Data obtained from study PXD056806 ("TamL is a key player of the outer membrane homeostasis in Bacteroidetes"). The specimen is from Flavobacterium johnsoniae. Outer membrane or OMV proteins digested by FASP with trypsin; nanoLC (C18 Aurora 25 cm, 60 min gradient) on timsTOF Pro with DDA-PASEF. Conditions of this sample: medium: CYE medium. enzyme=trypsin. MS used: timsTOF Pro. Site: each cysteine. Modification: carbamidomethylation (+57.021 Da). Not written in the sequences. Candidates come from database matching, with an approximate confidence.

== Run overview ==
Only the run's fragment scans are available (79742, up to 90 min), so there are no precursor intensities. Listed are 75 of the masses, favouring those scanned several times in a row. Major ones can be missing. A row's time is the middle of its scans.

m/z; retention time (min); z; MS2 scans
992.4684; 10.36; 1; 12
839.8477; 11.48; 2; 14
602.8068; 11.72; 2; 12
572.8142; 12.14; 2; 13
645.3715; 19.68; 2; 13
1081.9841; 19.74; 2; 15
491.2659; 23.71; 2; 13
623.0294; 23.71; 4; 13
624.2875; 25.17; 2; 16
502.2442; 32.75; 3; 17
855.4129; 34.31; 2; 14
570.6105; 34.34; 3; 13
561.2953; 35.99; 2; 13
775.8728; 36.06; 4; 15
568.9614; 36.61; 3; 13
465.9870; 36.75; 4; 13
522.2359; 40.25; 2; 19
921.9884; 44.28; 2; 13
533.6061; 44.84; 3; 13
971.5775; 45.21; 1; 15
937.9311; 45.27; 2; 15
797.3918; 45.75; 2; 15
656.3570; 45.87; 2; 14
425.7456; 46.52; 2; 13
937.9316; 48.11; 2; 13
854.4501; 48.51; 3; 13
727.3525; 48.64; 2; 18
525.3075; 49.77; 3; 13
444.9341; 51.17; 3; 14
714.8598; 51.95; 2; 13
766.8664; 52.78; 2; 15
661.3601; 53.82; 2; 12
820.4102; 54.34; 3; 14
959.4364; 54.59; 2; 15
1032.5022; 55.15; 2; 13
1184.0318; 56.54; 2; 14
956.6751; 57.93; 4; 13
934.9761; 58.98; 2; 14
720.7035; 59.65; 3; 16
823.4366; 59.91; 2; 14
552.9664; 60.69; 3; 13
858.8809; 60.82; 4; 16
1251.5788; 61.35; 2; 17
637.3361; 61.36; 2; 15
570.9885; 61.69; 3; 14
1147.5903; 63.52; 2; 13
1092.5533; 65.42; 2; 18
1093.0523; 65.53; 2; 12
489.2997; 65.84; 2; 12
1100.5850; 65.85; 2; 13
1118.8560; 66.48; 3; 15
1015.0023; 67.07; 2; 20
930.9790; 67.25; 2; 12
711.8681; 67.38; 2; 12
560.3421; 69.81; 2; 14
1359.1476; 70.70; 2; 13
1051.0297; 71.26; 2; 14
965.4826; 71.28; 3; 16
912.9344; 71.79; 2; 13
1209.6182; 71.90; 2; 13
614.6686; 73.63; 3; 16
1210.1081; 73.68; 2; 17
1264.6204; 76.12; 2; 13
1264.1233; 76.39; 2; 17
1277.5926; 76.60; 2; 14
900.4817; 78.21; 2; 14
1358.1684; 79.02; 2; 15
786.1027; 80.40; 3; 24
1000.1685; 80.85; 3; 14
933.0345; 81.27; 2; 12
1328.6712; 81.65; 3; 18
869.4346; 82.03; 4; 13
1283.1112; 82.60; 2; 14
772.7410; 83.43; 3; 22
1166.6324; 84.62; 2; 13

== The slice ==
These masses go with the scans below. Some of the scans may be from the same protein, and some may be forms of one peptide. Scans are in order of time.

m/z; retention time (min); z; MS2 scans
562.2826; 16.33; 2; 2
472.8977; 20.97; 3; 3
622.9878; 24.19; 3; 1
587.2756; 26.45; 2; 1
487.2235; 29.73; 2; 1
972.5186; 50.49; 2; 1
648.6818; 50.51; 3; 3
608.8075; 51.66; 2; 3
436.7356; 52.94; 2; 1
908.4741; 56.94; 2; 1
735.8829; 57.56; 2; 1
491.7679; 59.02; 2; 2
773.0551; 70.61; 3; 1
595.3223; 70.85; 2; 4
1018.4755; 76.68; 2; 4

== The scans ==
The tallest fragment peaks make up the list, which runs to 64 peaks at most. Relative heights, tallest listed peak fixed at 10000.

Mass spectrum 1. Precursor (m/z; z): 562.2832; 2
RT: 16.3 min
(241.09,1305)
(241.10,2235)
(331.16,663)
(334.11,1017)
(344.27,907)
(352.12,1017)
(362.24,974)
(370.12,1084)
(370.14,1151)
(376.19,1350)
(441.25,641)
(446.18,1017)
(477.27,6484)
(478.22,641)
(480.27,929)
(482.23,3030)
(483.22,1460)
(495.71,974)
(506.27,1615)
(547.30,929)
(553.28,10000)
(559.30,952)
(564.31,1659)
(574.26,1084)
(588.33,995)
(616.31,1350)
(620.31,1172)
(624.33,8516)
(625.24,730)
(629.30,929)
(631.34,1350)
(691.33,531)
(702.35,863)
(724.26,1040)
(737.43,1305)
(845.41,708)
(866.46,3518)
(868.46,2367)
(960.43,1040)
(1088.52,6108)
Suggested sequence: EQELFDSKK (99%)
Protein: Methylmalonyl-CoA mutase-like protein (Fjoh_0013, A5FP20)
Fragment assignments: 362.24 = y_3, 477.27 = y_4, 624.33 = y_5, 737.43 = y_6, 866.46 = y_7, 241.09 = b_2-NH3, 370.12 = b_3-NH3, 482.23 = b_4-H2O, 629.30 = b_5-H2O, 960.43 = b_8-NH3, 553.28 = parent-H2O^2, 376.19 = internal LFD, 478.22 = internal FDSK

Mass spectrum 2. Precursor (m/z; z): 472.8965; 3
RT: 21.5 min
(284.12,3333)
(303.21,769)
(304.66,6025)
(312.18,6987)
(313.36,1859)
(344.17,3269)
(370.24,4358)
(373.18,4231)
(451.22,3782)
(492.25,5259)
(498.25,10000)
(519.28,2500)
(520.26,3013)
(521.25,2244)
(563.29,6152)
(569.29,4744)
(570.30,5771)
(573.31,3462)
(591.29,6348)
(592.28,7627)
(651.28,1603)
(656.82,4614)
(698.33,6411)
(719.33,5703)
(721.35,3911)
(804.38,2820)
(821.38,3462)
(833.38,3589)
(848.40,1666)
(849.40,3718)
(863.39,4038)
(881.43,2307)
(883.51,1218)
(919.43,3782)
Suggested sequence: SREFAQEAWHR (99%)
Protein: RagB/SusD domain protein (Fjoh_3126, A5FF76)
Fragment assignments: 312.18 = y_2, 498.25 = y_3, 569.29 = y_4, 698.33 = y_5, 373.18 = b_3, 520.26 = b_4, 591.29 = b_5, 848.40 = b_7, 919.43 = b_8, 656.82 = y_10-NH3^2, 451.22 = b_8-H2O^2, 492.25 = a_4, 563.29 = a_5

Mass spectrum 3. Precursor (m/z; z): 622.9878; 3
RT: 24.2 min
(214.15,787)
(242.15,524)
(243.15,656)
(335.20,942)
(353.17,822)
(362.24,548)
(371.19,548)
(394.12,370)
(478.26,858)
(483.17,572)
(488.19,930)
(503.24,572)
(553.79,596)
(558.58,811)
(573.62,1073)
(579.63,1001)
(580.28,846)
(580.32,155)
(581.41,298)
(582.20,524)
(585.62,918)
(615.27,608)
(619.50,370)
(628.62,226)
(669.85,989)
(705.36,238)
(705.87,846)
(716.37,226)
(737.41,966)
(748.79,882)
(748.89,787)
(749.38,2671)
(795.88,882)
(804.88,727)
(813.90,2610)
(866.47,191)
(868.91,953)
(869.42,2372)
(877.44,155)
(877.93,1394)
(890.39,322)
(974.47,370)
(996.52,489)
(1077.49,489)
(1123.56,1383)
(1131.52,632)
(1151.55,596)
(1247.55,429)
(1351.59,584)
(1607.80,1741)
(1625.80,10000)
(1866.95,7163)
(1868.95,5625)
Suggested sequence: IQESASKEQELFDSKK (99%)
Protein: Methylmalonyl-CoA mutase-like protein (Fjoh_0013, A5FP20)
Fragment assignments: 362.24 = y_3, 737.41 = y_6, 866.47 = y_7, 1123.56 = y_9, 669.85 = y_11^2, 705.36 = y_12^2, 748.89 = y_13^2, 1625.80 = y_14, 877.44 = y_15^2, 242.15 = b_2, 371.19 = b_3, 1607.80 = y_14-H2O, 804.88 = y_14-NH3^2, 868.91 = y_15-NH3^2, 214.15 = a_2

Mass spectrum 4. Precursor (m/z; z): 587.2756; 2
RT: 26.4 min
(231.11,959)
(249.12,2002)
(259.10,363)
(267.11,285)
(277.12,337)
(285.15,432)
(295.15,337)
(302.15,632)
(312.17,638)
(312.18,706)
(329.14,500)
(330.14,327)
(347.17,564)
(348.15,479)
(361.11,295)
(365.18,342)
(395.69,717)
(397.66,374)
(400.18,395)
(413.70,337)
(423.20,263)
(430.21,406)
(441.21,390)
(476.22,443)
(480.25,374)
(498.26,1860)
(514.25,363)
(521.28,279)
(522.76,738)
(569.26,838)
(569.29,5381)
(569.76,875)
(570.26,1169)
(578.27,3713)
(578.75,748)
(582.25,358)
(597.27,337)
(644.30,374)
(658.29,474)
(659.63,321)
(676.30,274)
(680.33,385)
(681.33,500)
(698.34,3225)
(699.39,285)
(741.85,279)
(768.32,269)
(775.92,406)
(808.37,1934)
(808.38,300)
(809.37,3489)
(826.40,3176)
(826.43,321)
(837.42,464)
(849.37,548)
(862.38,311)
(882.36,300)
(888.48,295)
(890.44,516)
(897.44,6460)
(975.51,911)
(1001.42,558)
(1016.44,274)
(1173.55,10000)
Against scan 2, this peptide measures about 243.13 Da lighter. Shared peaks include scan 2's y_2, y_3, y_4 and y_5. Moved by the same mass: that scan's b_5 to 348.15 (b_3 here), b_8 to 676.30 (b_6 here).
Suggested sequence: EFAQEAWHR (99%)
Protein: RagB/SusD domain protein (Fjoh_3126, A5FF76)
Fragment assignments: 312.18 = y_2, 498.26 = y_3, 569.29 = y_4, 285.15 = y_4^2, 698.34 = y_5, 826.40 = y_6, 413.70 = y_6^2, 897.44 = y_7, 522.76 = y_8^2, 277.12 = b_2, 348.15 = b_3, 476.22 = b_4, 676.30 = b_6, 862.38 = b_7, 295.15 = y_2-NH3, 680.33 = y_5-H2O, 808.38 = y_6-H2O, 809.37 = y_6-NH3, 514.25 = y_8-NH3^2, 259.10 = b_2-H2O, 330.14 = b_3-H2O, 658.29 = b_6-H2O, 249.12 = a_2, 578.27 = parent-H2O^2, 578.75 = parent-NH3^2, 1173.55 = parent, 329.14 = internal AQE, 400.18 = internal AQEA

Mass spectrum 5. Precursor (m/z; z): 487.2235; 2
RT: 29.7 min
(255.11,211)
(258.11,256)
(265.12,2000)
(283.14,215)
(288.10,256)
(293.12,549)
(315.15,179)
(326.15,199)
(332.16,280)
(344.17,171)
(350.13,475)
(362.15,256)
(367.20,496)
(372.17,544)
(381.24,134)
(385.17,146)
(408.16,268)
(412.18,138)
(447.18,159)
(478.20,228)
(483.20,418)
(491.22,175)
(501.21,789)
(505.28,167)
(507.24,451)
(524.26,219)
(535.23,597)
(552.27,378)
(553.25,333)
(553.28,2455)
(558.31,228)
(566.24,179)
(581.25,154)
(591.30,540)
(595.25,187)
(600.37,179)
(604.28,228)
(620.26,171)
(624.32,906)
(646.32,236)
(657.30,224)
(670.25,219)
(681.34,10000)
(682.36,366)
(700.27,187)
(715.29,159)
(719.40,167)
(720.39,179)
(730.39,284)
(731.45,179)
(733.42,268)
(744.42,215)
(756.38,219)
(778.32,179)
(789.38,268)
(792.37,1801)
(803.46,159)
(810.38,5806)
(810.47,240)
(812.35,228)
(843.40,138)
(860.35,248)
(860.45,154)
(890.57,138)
Suggested sequence: YEGAWGYK (99%)
Protein: RagB/SusD domain protein (Fjoh_3126, A5FF76)
Fragment assignments: 367.20 = y_3, 553.28 = y_4, 624.32 = y_5, 681.34 = y_6, 810.38 = y_7, 293.12 = b_2, 350.13 = b_3, 792.37 = y_7-H2O, 265.12 = a_2, 315.15 = internal GAW, 372.17 = internal GAWG

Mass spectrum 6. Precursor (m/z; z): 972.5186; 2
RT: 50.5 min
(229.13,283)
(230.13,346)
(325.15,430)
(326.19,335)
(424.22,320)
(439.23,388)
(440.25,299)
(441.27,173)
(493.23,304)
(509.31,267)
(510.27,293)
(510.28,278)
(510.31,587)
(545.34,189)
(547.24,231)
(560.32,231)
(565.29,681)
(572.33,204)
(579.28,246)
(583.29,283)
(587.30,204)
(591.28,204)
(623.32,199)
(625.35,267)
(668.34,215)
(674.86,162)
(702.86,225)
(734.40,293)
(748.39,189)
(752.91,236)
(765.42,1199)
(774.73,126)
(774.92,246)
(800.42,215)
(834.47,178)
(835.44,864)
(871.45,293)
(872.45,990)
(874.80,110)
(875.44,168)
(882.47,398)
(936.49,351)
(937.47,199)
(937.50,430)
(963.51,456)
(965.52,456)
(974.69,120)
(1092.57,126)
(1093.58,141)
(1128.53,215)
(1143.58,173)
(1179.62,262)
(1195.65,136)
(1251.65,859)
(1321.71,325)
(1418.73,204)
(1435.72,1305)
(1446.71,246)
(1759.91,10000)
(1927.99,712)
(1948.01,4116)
Suggested sequence: AIPNLNAASGVTTYGRPNK (99%)
Protein: RagB/SusD domain protein (Fjoh_3126, A5FF76)
Fragment assignments: 734.40 = y_6, 835.44 = y_7, 936.49 = y_8, 1092.57 = y_10, 1179.62 = y_11, 1321.71 = y_13, 1435.72 = y_14, 774.92 = y_15^2, 1759.91 = y_17, 509.31 = b_5, 765.42 = b_8, 871.45 = y_17-H2O^2, 748.39 = b_8-NH3, 963.51 = parent-H2O^2, 439.23 = internal PNLN, 510.27 = internal PNLNA, 1093.58 = y_10 M+1

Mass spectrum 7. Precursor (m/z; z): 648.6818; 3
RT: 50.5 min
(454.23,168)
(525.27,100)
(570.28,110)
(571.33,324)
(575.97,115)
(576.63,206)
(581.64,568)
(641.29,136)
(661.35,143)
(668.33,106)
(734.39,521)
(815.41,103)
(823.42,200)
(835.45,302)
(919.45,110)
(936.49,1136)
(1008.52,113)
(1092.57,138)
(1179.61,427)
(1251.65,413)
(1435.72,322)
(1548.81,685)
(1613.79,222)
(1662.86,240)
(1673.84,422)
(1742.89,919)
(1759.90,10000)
The same neutral mass as scan 6, at another charge and at about the same time. The peaks in common include that scan's y_6, y_7, y_8, y_10, y_11, y_14 and y_17.
Suggested sequence: AIPNLNAASGVTTYGRPNK (99%)
Protein: RagB/SusD domain protein (Fjoh_3126, A5FF76)
Fragment assignments: 571.33 = y_5, 734.39 = y_6, 835.45 = y_7, 936.49 = y_8, 1092.57 = y_10, 1179.61 = y_11, 661.35 = y_13^2, 1435.72 = y_14, 1548.81 = y_15, 1662.86 = y_16, 1759.90 = y_17, 919.45 = y_8-NH3, 823.42 = y_16-NH3^2, 1742.89 = y_17-NH3

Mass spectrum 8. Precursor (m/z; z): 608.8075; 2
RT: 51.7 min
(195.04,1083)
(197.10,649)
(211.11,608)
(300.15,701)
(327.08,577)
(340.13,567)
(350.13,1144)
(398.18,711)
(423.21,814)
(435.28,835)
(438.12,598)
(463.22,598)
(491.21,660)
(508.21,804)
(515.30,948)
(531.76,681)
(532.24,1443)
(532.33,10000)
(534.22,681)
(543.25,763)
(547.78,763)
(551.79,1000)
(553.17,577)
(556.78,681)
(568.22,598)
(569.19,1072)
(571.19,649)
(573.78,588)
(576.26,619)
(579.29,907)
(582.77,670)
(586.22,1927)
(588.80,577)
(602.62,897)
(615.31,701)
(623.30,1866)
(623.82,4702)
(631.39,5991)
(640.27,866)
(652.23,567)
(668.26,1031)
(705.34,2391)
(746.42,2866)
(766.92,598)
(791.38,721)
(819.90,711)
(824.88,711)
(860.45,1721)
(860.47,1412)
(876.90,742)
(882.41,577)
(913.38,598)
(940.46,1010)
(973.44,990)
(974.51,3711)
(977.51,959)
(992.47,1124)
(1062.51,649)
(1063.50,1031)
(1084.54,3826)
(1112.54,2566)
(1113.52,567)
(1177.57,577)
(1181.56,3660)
Suggested sequence: NQNNDVPFLR (99%)
Protein: RagB/SusD domain protein (Fjoh_3126, A5FF76)
Fragment assignments: 435.28 = y_3, 532.33 = y_4, 631.39 = y_5, 746.42 = y_6, 860.47 = y_7, 974.51 = y_8, 551.79 = y_9^2, 586.22 = b_5, 515.30 = y_4-NH3, 1084.54 = y_9-H2O, 340.13 = b_3-NH3, 568.22 = b_5-H2O, 569.19 = b_5-NH3, 668.26 = b_6-NH3

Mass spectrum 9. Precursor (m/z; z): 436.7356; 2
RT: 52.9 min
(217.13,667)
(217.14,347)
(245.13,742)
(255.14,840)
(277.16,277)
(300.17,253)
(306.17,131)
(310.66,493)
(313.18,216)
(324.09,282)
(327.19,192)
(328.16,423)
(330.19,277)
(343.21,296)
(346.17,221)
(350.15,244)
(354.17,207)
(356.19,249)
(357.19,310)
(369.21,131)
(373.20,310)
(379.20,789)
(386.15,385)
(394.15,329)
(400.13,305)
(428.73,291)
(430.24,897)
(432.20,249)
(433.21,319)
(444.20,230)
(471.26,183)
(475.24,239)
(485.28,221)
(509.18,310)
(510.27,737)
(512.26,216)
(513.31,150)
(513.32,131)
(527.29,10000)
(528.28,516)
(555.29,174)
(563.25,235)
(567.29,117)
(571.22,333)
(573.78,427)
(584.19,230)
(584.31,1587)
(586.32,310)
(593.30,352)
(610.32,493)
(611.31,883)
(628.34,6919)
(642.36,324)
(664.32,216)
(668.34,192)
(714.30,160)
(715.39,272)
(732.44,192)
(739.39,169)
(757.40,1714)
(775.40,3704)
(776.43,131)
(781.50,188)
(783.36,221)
Suggested sequence: PFTPSAPR (99%)
Protein: RagB/SusD domain protein (Fjoh_3126, A5FF76)
Fragment assignments: 343.21 = y_3, 430.24 = y_4, 527.29 = y_5, 628.34 = y_6, 775.40 = y_7, 245.13 = b_2, 346.17 = b_3, 255.14 = y_2-NH3, 510.27 = y_5-NH3, 610.32 = y_6-H2O, 611.31 = y_6-NH3, 757.40 = y_7-H2O, 379.20 = y_7-H2O^2, 328.16 = b_3-H2O, 217.14 = a_2, 433.21 = internal FTPS

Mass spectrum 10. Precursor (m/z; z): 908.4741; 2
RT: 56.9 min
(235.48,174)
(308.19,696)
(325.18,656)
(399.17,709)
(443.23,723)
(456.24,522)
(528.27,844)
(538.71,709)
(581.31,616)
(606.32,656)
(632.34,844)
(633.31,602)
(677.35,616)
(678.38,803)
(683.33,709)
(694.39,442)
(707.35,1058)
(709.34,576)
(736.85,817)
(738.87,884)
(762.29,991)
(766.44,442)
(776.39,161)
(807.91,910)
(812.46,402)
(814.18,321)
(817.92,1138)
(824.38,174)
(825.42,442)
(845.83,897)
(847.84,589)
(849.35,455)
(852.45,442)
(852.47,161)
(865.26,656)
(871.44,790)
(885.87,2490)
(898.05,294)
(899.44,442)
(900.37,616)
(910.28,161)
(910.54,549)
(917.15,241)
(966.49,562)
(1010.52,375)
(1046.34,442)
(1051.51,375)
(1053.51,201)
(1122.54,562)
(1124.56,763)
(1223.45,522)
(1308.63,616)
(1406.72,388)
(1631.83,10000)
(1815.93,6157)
Suggested sequence: AIPNLNAASGVTTYGRPN (45%) or another sequence or form (55%)
Protein: RagB/SusD domain protein (Fjoh_3126, A5FF76), if the peptide is right
Fragment assignments: 443.23 = y_4, 707.35 = y_6, 1051.51 = y_10, 1122.54 = y_11, 1631.83 = y_16, 694.39 = b_7, 852.45 = b_9, 807.91 = y_16-NH3^2, 606.32 = b_6-NH3, 677.35 = b_7-NH3, 1815.93 = parent, 325.18 = internal IPN

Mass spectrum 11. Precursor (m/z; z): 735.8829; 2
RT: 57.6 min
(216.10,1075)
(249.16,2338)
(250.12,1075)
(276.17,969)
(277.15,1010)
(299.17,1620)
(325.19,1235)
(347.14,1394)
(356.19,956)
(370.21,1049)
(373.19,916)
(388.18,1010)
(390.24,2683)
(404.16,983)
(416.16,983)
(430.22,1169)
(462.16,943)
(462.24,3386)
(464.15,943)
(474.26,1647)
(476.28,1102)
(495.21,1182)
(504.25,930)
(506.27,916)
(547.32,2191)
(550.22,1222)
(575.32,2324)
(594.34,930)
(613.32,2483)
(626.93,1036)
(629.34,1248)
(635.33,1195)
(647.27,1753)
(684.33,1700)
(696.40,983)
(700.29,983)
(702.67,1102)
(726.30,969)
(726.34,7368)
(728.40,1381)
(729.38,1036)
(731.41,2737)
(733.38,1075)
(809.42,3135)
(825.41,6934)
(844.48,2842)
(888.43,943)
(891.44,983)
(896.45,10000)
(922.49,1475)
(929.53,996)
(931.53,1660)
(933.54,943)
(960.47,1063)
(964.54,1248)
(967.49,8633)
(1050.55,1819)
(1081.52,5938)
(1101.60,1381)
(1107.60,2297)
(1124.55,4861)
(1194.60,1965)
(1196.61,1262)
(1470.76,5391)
Suggested sequence: LYLNAAVYTGTER (99%)
Protein: RagB/SusD domain protein (Fjoh_3126, A5FF76)
Fragment assignments: 462.24 = y_4, 726.34 = y_6, 825.41 = y_7, 896.45 = y_8, 967.49 = y_9, 1081.52 = y_10, 1194.60 = y_11, 390.24 = b_3, 575.32 = b_5, 388.18 = y_3-NH3, 728.40 = b_7-NH3, 249.16 = a_2, 547.32 = a_5, 1470.76 = parent, 356.19 = internal NAAV, 370.21 = internal LNAA
Apparently also in the isolation window: NYSGGAITTEFGVR, 2+, precursor 736.36. Ions: 550.22 = b_6, 809.42 = y_7, 922.49 = y_8, 1050.55 = y_10

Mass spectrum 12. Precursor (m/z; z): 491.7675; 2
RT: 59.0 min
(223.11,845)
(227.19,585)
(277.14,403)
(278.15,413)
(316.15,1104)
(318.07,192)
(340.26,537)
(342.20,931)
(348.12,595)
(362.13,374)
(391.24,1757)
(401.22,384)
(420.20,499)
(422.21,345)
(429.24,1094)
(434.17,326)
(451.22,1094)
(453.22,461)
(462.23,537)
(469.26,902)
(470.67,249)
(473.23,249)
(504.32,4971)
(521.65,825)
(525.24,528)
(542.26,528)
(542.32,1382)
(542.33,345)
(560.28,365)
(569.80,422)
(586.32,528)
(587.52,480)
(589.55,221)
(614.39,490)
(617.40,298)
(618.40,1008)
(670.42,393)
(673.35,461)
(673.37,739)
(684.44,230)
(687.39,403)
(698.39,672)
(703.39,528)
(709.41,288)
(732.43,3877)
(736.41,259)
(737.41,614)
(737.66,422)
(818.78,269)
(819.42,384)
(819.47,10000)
Suggested sequence: YSDILLMK (99%)
Protein: RagB/SusD domain protein (Fjoh_3126, A5FF76)
Fragment assignments: 278.15 = y_2, 391.24 = y_3, 504.32 = y_4, 617.40 = y_5, 732.43 = y_6, 819.47 = y_7, 401.22 = y_7-H2O^2, 348.12 = b_3-H2O, 223.11 = a_2, 316.15 = internal SDI, 342.20 = internal DIL, 429.24 = internal SDIL

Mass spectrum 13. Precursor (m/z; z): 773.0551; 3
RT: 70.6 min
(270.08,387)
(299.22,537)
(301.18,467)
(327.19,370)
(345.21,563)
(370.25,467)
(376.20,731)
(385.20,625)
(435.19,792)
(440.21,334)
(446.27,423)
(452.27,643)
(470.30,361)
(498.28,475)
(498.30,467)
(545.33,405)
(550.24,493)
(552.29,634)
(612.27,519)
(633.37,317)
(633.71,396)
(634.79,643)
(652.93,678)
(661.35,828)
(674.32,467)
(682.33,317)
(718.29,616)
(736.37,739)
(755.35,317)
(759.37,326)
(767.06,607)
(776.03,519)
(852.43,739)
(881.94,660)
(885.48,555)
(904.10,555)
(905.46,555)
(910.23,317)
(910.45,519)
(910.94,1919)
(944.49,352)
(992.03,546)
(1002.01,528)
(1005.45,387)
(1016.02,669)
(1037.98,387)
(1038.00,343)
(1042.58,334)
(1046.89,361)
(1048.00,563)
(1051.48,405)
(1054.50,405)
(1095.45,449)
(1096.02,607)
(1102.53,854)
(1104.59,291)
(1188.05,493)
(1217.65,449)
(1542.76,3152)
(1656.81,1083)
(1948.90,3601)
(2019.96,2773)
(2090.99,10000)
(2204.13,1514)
Suggested sequence: LIAAEYNPDLDCHFLVTPTK (90%)
Protein: Methylmalonyl-CoA mutase-like protein (Fjoh_0013, A5FP20)
Fragment assignments: 345.21 = y_3, 545.33 = y_5, 1542.76 = y_13, 1656.81 = y_14, 910.45 = y_15^2, 1948.90 = y_16, 2019.96 = y_17, 2090.99 = y_18, 1102.53 = y_19^2, 498.30 = b_5, 661.35 = b_6, 633.37 = a_6, 767.06 = parent-H2O^3, 435.19 = internal AAEY, 440.21 = internal NPDL

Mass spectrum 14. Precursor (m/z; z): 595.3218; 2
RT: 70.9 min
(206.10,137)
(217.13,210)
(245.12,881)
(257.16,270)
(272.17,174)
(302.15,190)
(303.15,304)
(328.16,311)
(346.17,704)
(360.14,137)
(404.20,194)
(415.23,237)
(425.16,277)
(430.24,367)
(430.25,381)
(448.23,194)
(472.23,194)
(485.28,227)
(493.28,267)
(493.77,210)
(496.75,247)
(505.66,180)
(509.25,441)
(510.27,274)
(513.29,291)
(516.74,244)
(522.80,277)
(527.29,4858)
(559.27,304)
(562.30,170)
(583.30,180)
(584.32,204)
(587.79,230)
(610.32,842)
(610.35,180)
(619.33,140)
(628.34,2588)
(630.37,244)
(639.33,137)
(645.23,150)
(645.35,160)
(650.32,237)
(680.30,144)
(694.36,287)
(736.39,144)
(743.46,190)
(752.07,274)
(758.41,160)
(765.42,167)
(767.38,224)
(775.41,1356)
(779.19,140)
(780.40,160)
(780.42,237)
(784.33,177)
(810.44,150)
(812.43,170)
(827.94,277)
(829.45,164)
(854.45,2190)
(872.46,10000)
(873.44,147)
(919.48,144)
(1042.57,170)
Compared with scan 9, this peptide measures about 317.17 Da heavier. Shared peaks include scan 9's y_4, y_5, y_6 and y_7. Moved by the same mass: that scan's b_2 to 562.30 (b_5 here).
Suggested sequence: FGLPFTPSAPR (99%)
Protein: RagB/SusD domain protein (Fjoh_3126, A5FF76)
Fragment assignments: 272.17 = y_2, 430.24 = y_4, 527.29 = y_5, 628.34 = y_6, 775.41 = y_7, 872.46 = y_8, 493.28 = y_9^2, 1042.57 = y_10, 415.23 = b_4, 562.30 = b_5, 510.27 = y_5-NH3, 610.32 = y_6-H2O, 854.45 = y_8-H2O, 645.35 = b_6-H2O, 328.16 = internal PFT-H2O, 346.17 = internal PFT

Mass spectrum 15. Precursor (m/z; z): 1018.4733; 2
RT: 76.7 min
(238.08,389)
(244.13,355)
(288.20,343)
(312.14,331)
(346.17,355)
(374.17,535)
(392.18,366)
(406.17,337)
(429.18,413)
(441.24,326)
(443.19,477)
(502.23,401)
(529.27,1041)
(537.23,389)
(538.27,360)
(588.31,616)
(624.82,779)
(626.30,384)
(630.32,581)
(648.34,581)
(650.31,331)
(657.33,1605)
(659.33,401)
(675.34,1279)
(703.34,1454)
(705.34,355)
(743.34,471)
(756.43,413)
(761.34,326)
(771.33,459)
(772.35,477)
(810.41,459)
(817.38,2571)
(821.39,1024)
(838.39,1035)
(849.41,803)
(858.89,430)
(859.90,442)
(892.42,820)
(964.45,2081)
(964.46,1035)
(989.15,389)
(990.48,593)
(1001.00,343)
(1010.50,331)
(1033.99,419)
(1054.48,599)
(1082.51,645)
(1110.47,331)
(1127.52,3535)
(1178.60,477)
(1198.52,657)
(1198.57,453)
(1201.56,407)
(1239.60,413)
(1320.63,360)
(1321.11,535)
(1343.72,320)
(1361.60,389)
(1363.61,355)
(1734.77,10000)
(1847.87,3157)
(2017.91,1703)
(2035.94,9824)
Suggested sequence: STLPEFYAYFNDANDIR (99%)
Protein: RagB/SusD domain protein (Fjoh_3126, A5FF76)
Fragment assignments: 288.20 = y_2, 588.31 = y_5, 703.34 = y_6, 817.38 = y_7, 964.45 = y_8, 1127.52 = y_9, 1361.60 = y_11, 1734.77 = y_14, 1847.87 = y_15, 675.34 = b_6, 838.39 = b_7, 1110.47 = y_9-NH3, 858.89 = y_14-H2O^2, 657.33 = b_6-H2O, 1054.48 = b_9-H2O, 1201.56 = b_10-H2O, 810.41 = a_7, 2035.94 = parent, 374.17 = internal PEF, 537.23 = internal PEFY, 771.33 = internal PEFYAY

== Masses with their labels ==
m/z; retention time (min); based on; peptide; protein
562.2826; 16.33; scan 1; EQELFDSKK; Methylmalonyl-CoA mutase-like protein (A5FP20)
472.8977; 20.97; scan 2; SREFAQEAWHR; RagB/SusD domain protein (A5FF76)
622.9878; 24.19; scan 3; IQESASKEQELFDSKK; Methylmalonyl-CoA mutase-like protein (A5FP20)
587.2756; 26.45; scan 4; EFAQEAWHR; RagB/SusD domain protein (A5FF76)
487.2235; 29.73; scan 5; YEGAWGYK; RagB/SusD domain protein (A5FF76)
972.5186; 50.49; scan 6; AIPNLNAASGVTTYGRPNK; RagB/SusD domain protein (A5FF76)
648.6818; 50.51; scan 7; AIPNLNAASGVTTYGRPNK; RagB/SusD domain protein (A5FF76)
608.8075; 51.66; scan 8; NQNNDVPFLR; RagB/SusD domain protein (A5FF76)
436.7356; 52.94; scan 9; PFTPSAPR; RagB/SusD domain protein (A5FF76)
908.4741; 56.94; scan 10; AIPNLNAASGVTTYGRPN (only a guess); RagB/SusD domain protein (A5FF76), if the peptide is right
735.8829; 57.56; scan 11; LYLNAAVYTGTER; RagB/SusD domain protein (A5FF76)
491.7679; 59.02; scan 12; YSDILLMK; RagB/SusD domain protein (A5FF76)
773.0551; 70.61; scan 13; LIAAEYNPDLDCHFLVTPTK; Methylmalonyl-CoA mutase-like protein (A5FP20)
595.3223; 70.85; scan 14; FGLPFTPSAPR; RagB/SusD domain protein (A5FF76)
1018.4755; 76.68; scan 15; STLPEFYAYFNDANDIR; RagB/SusD domain protein (A5FF76)

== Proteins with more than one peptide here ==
- Scans 1, 3 and 13: 3 peptides of Methylmalonyl-CoA mutase-like protein (Fjoh_0013, A5FP20). These scans cover residues 251-270 and 383-398 of its 453 residues.
- Scans 2, 4, 5, 6, 7, 8, 9, 11, 12, 14 and 15: 10 peptides of RagB/SusD domain protein (Fjoh_3126, A5FF76). These scans cover residues 191-209, 219-231, 305-332, 419-436, 482-492 and 501-508 of its 537 residues. Scan 10 may belong here too.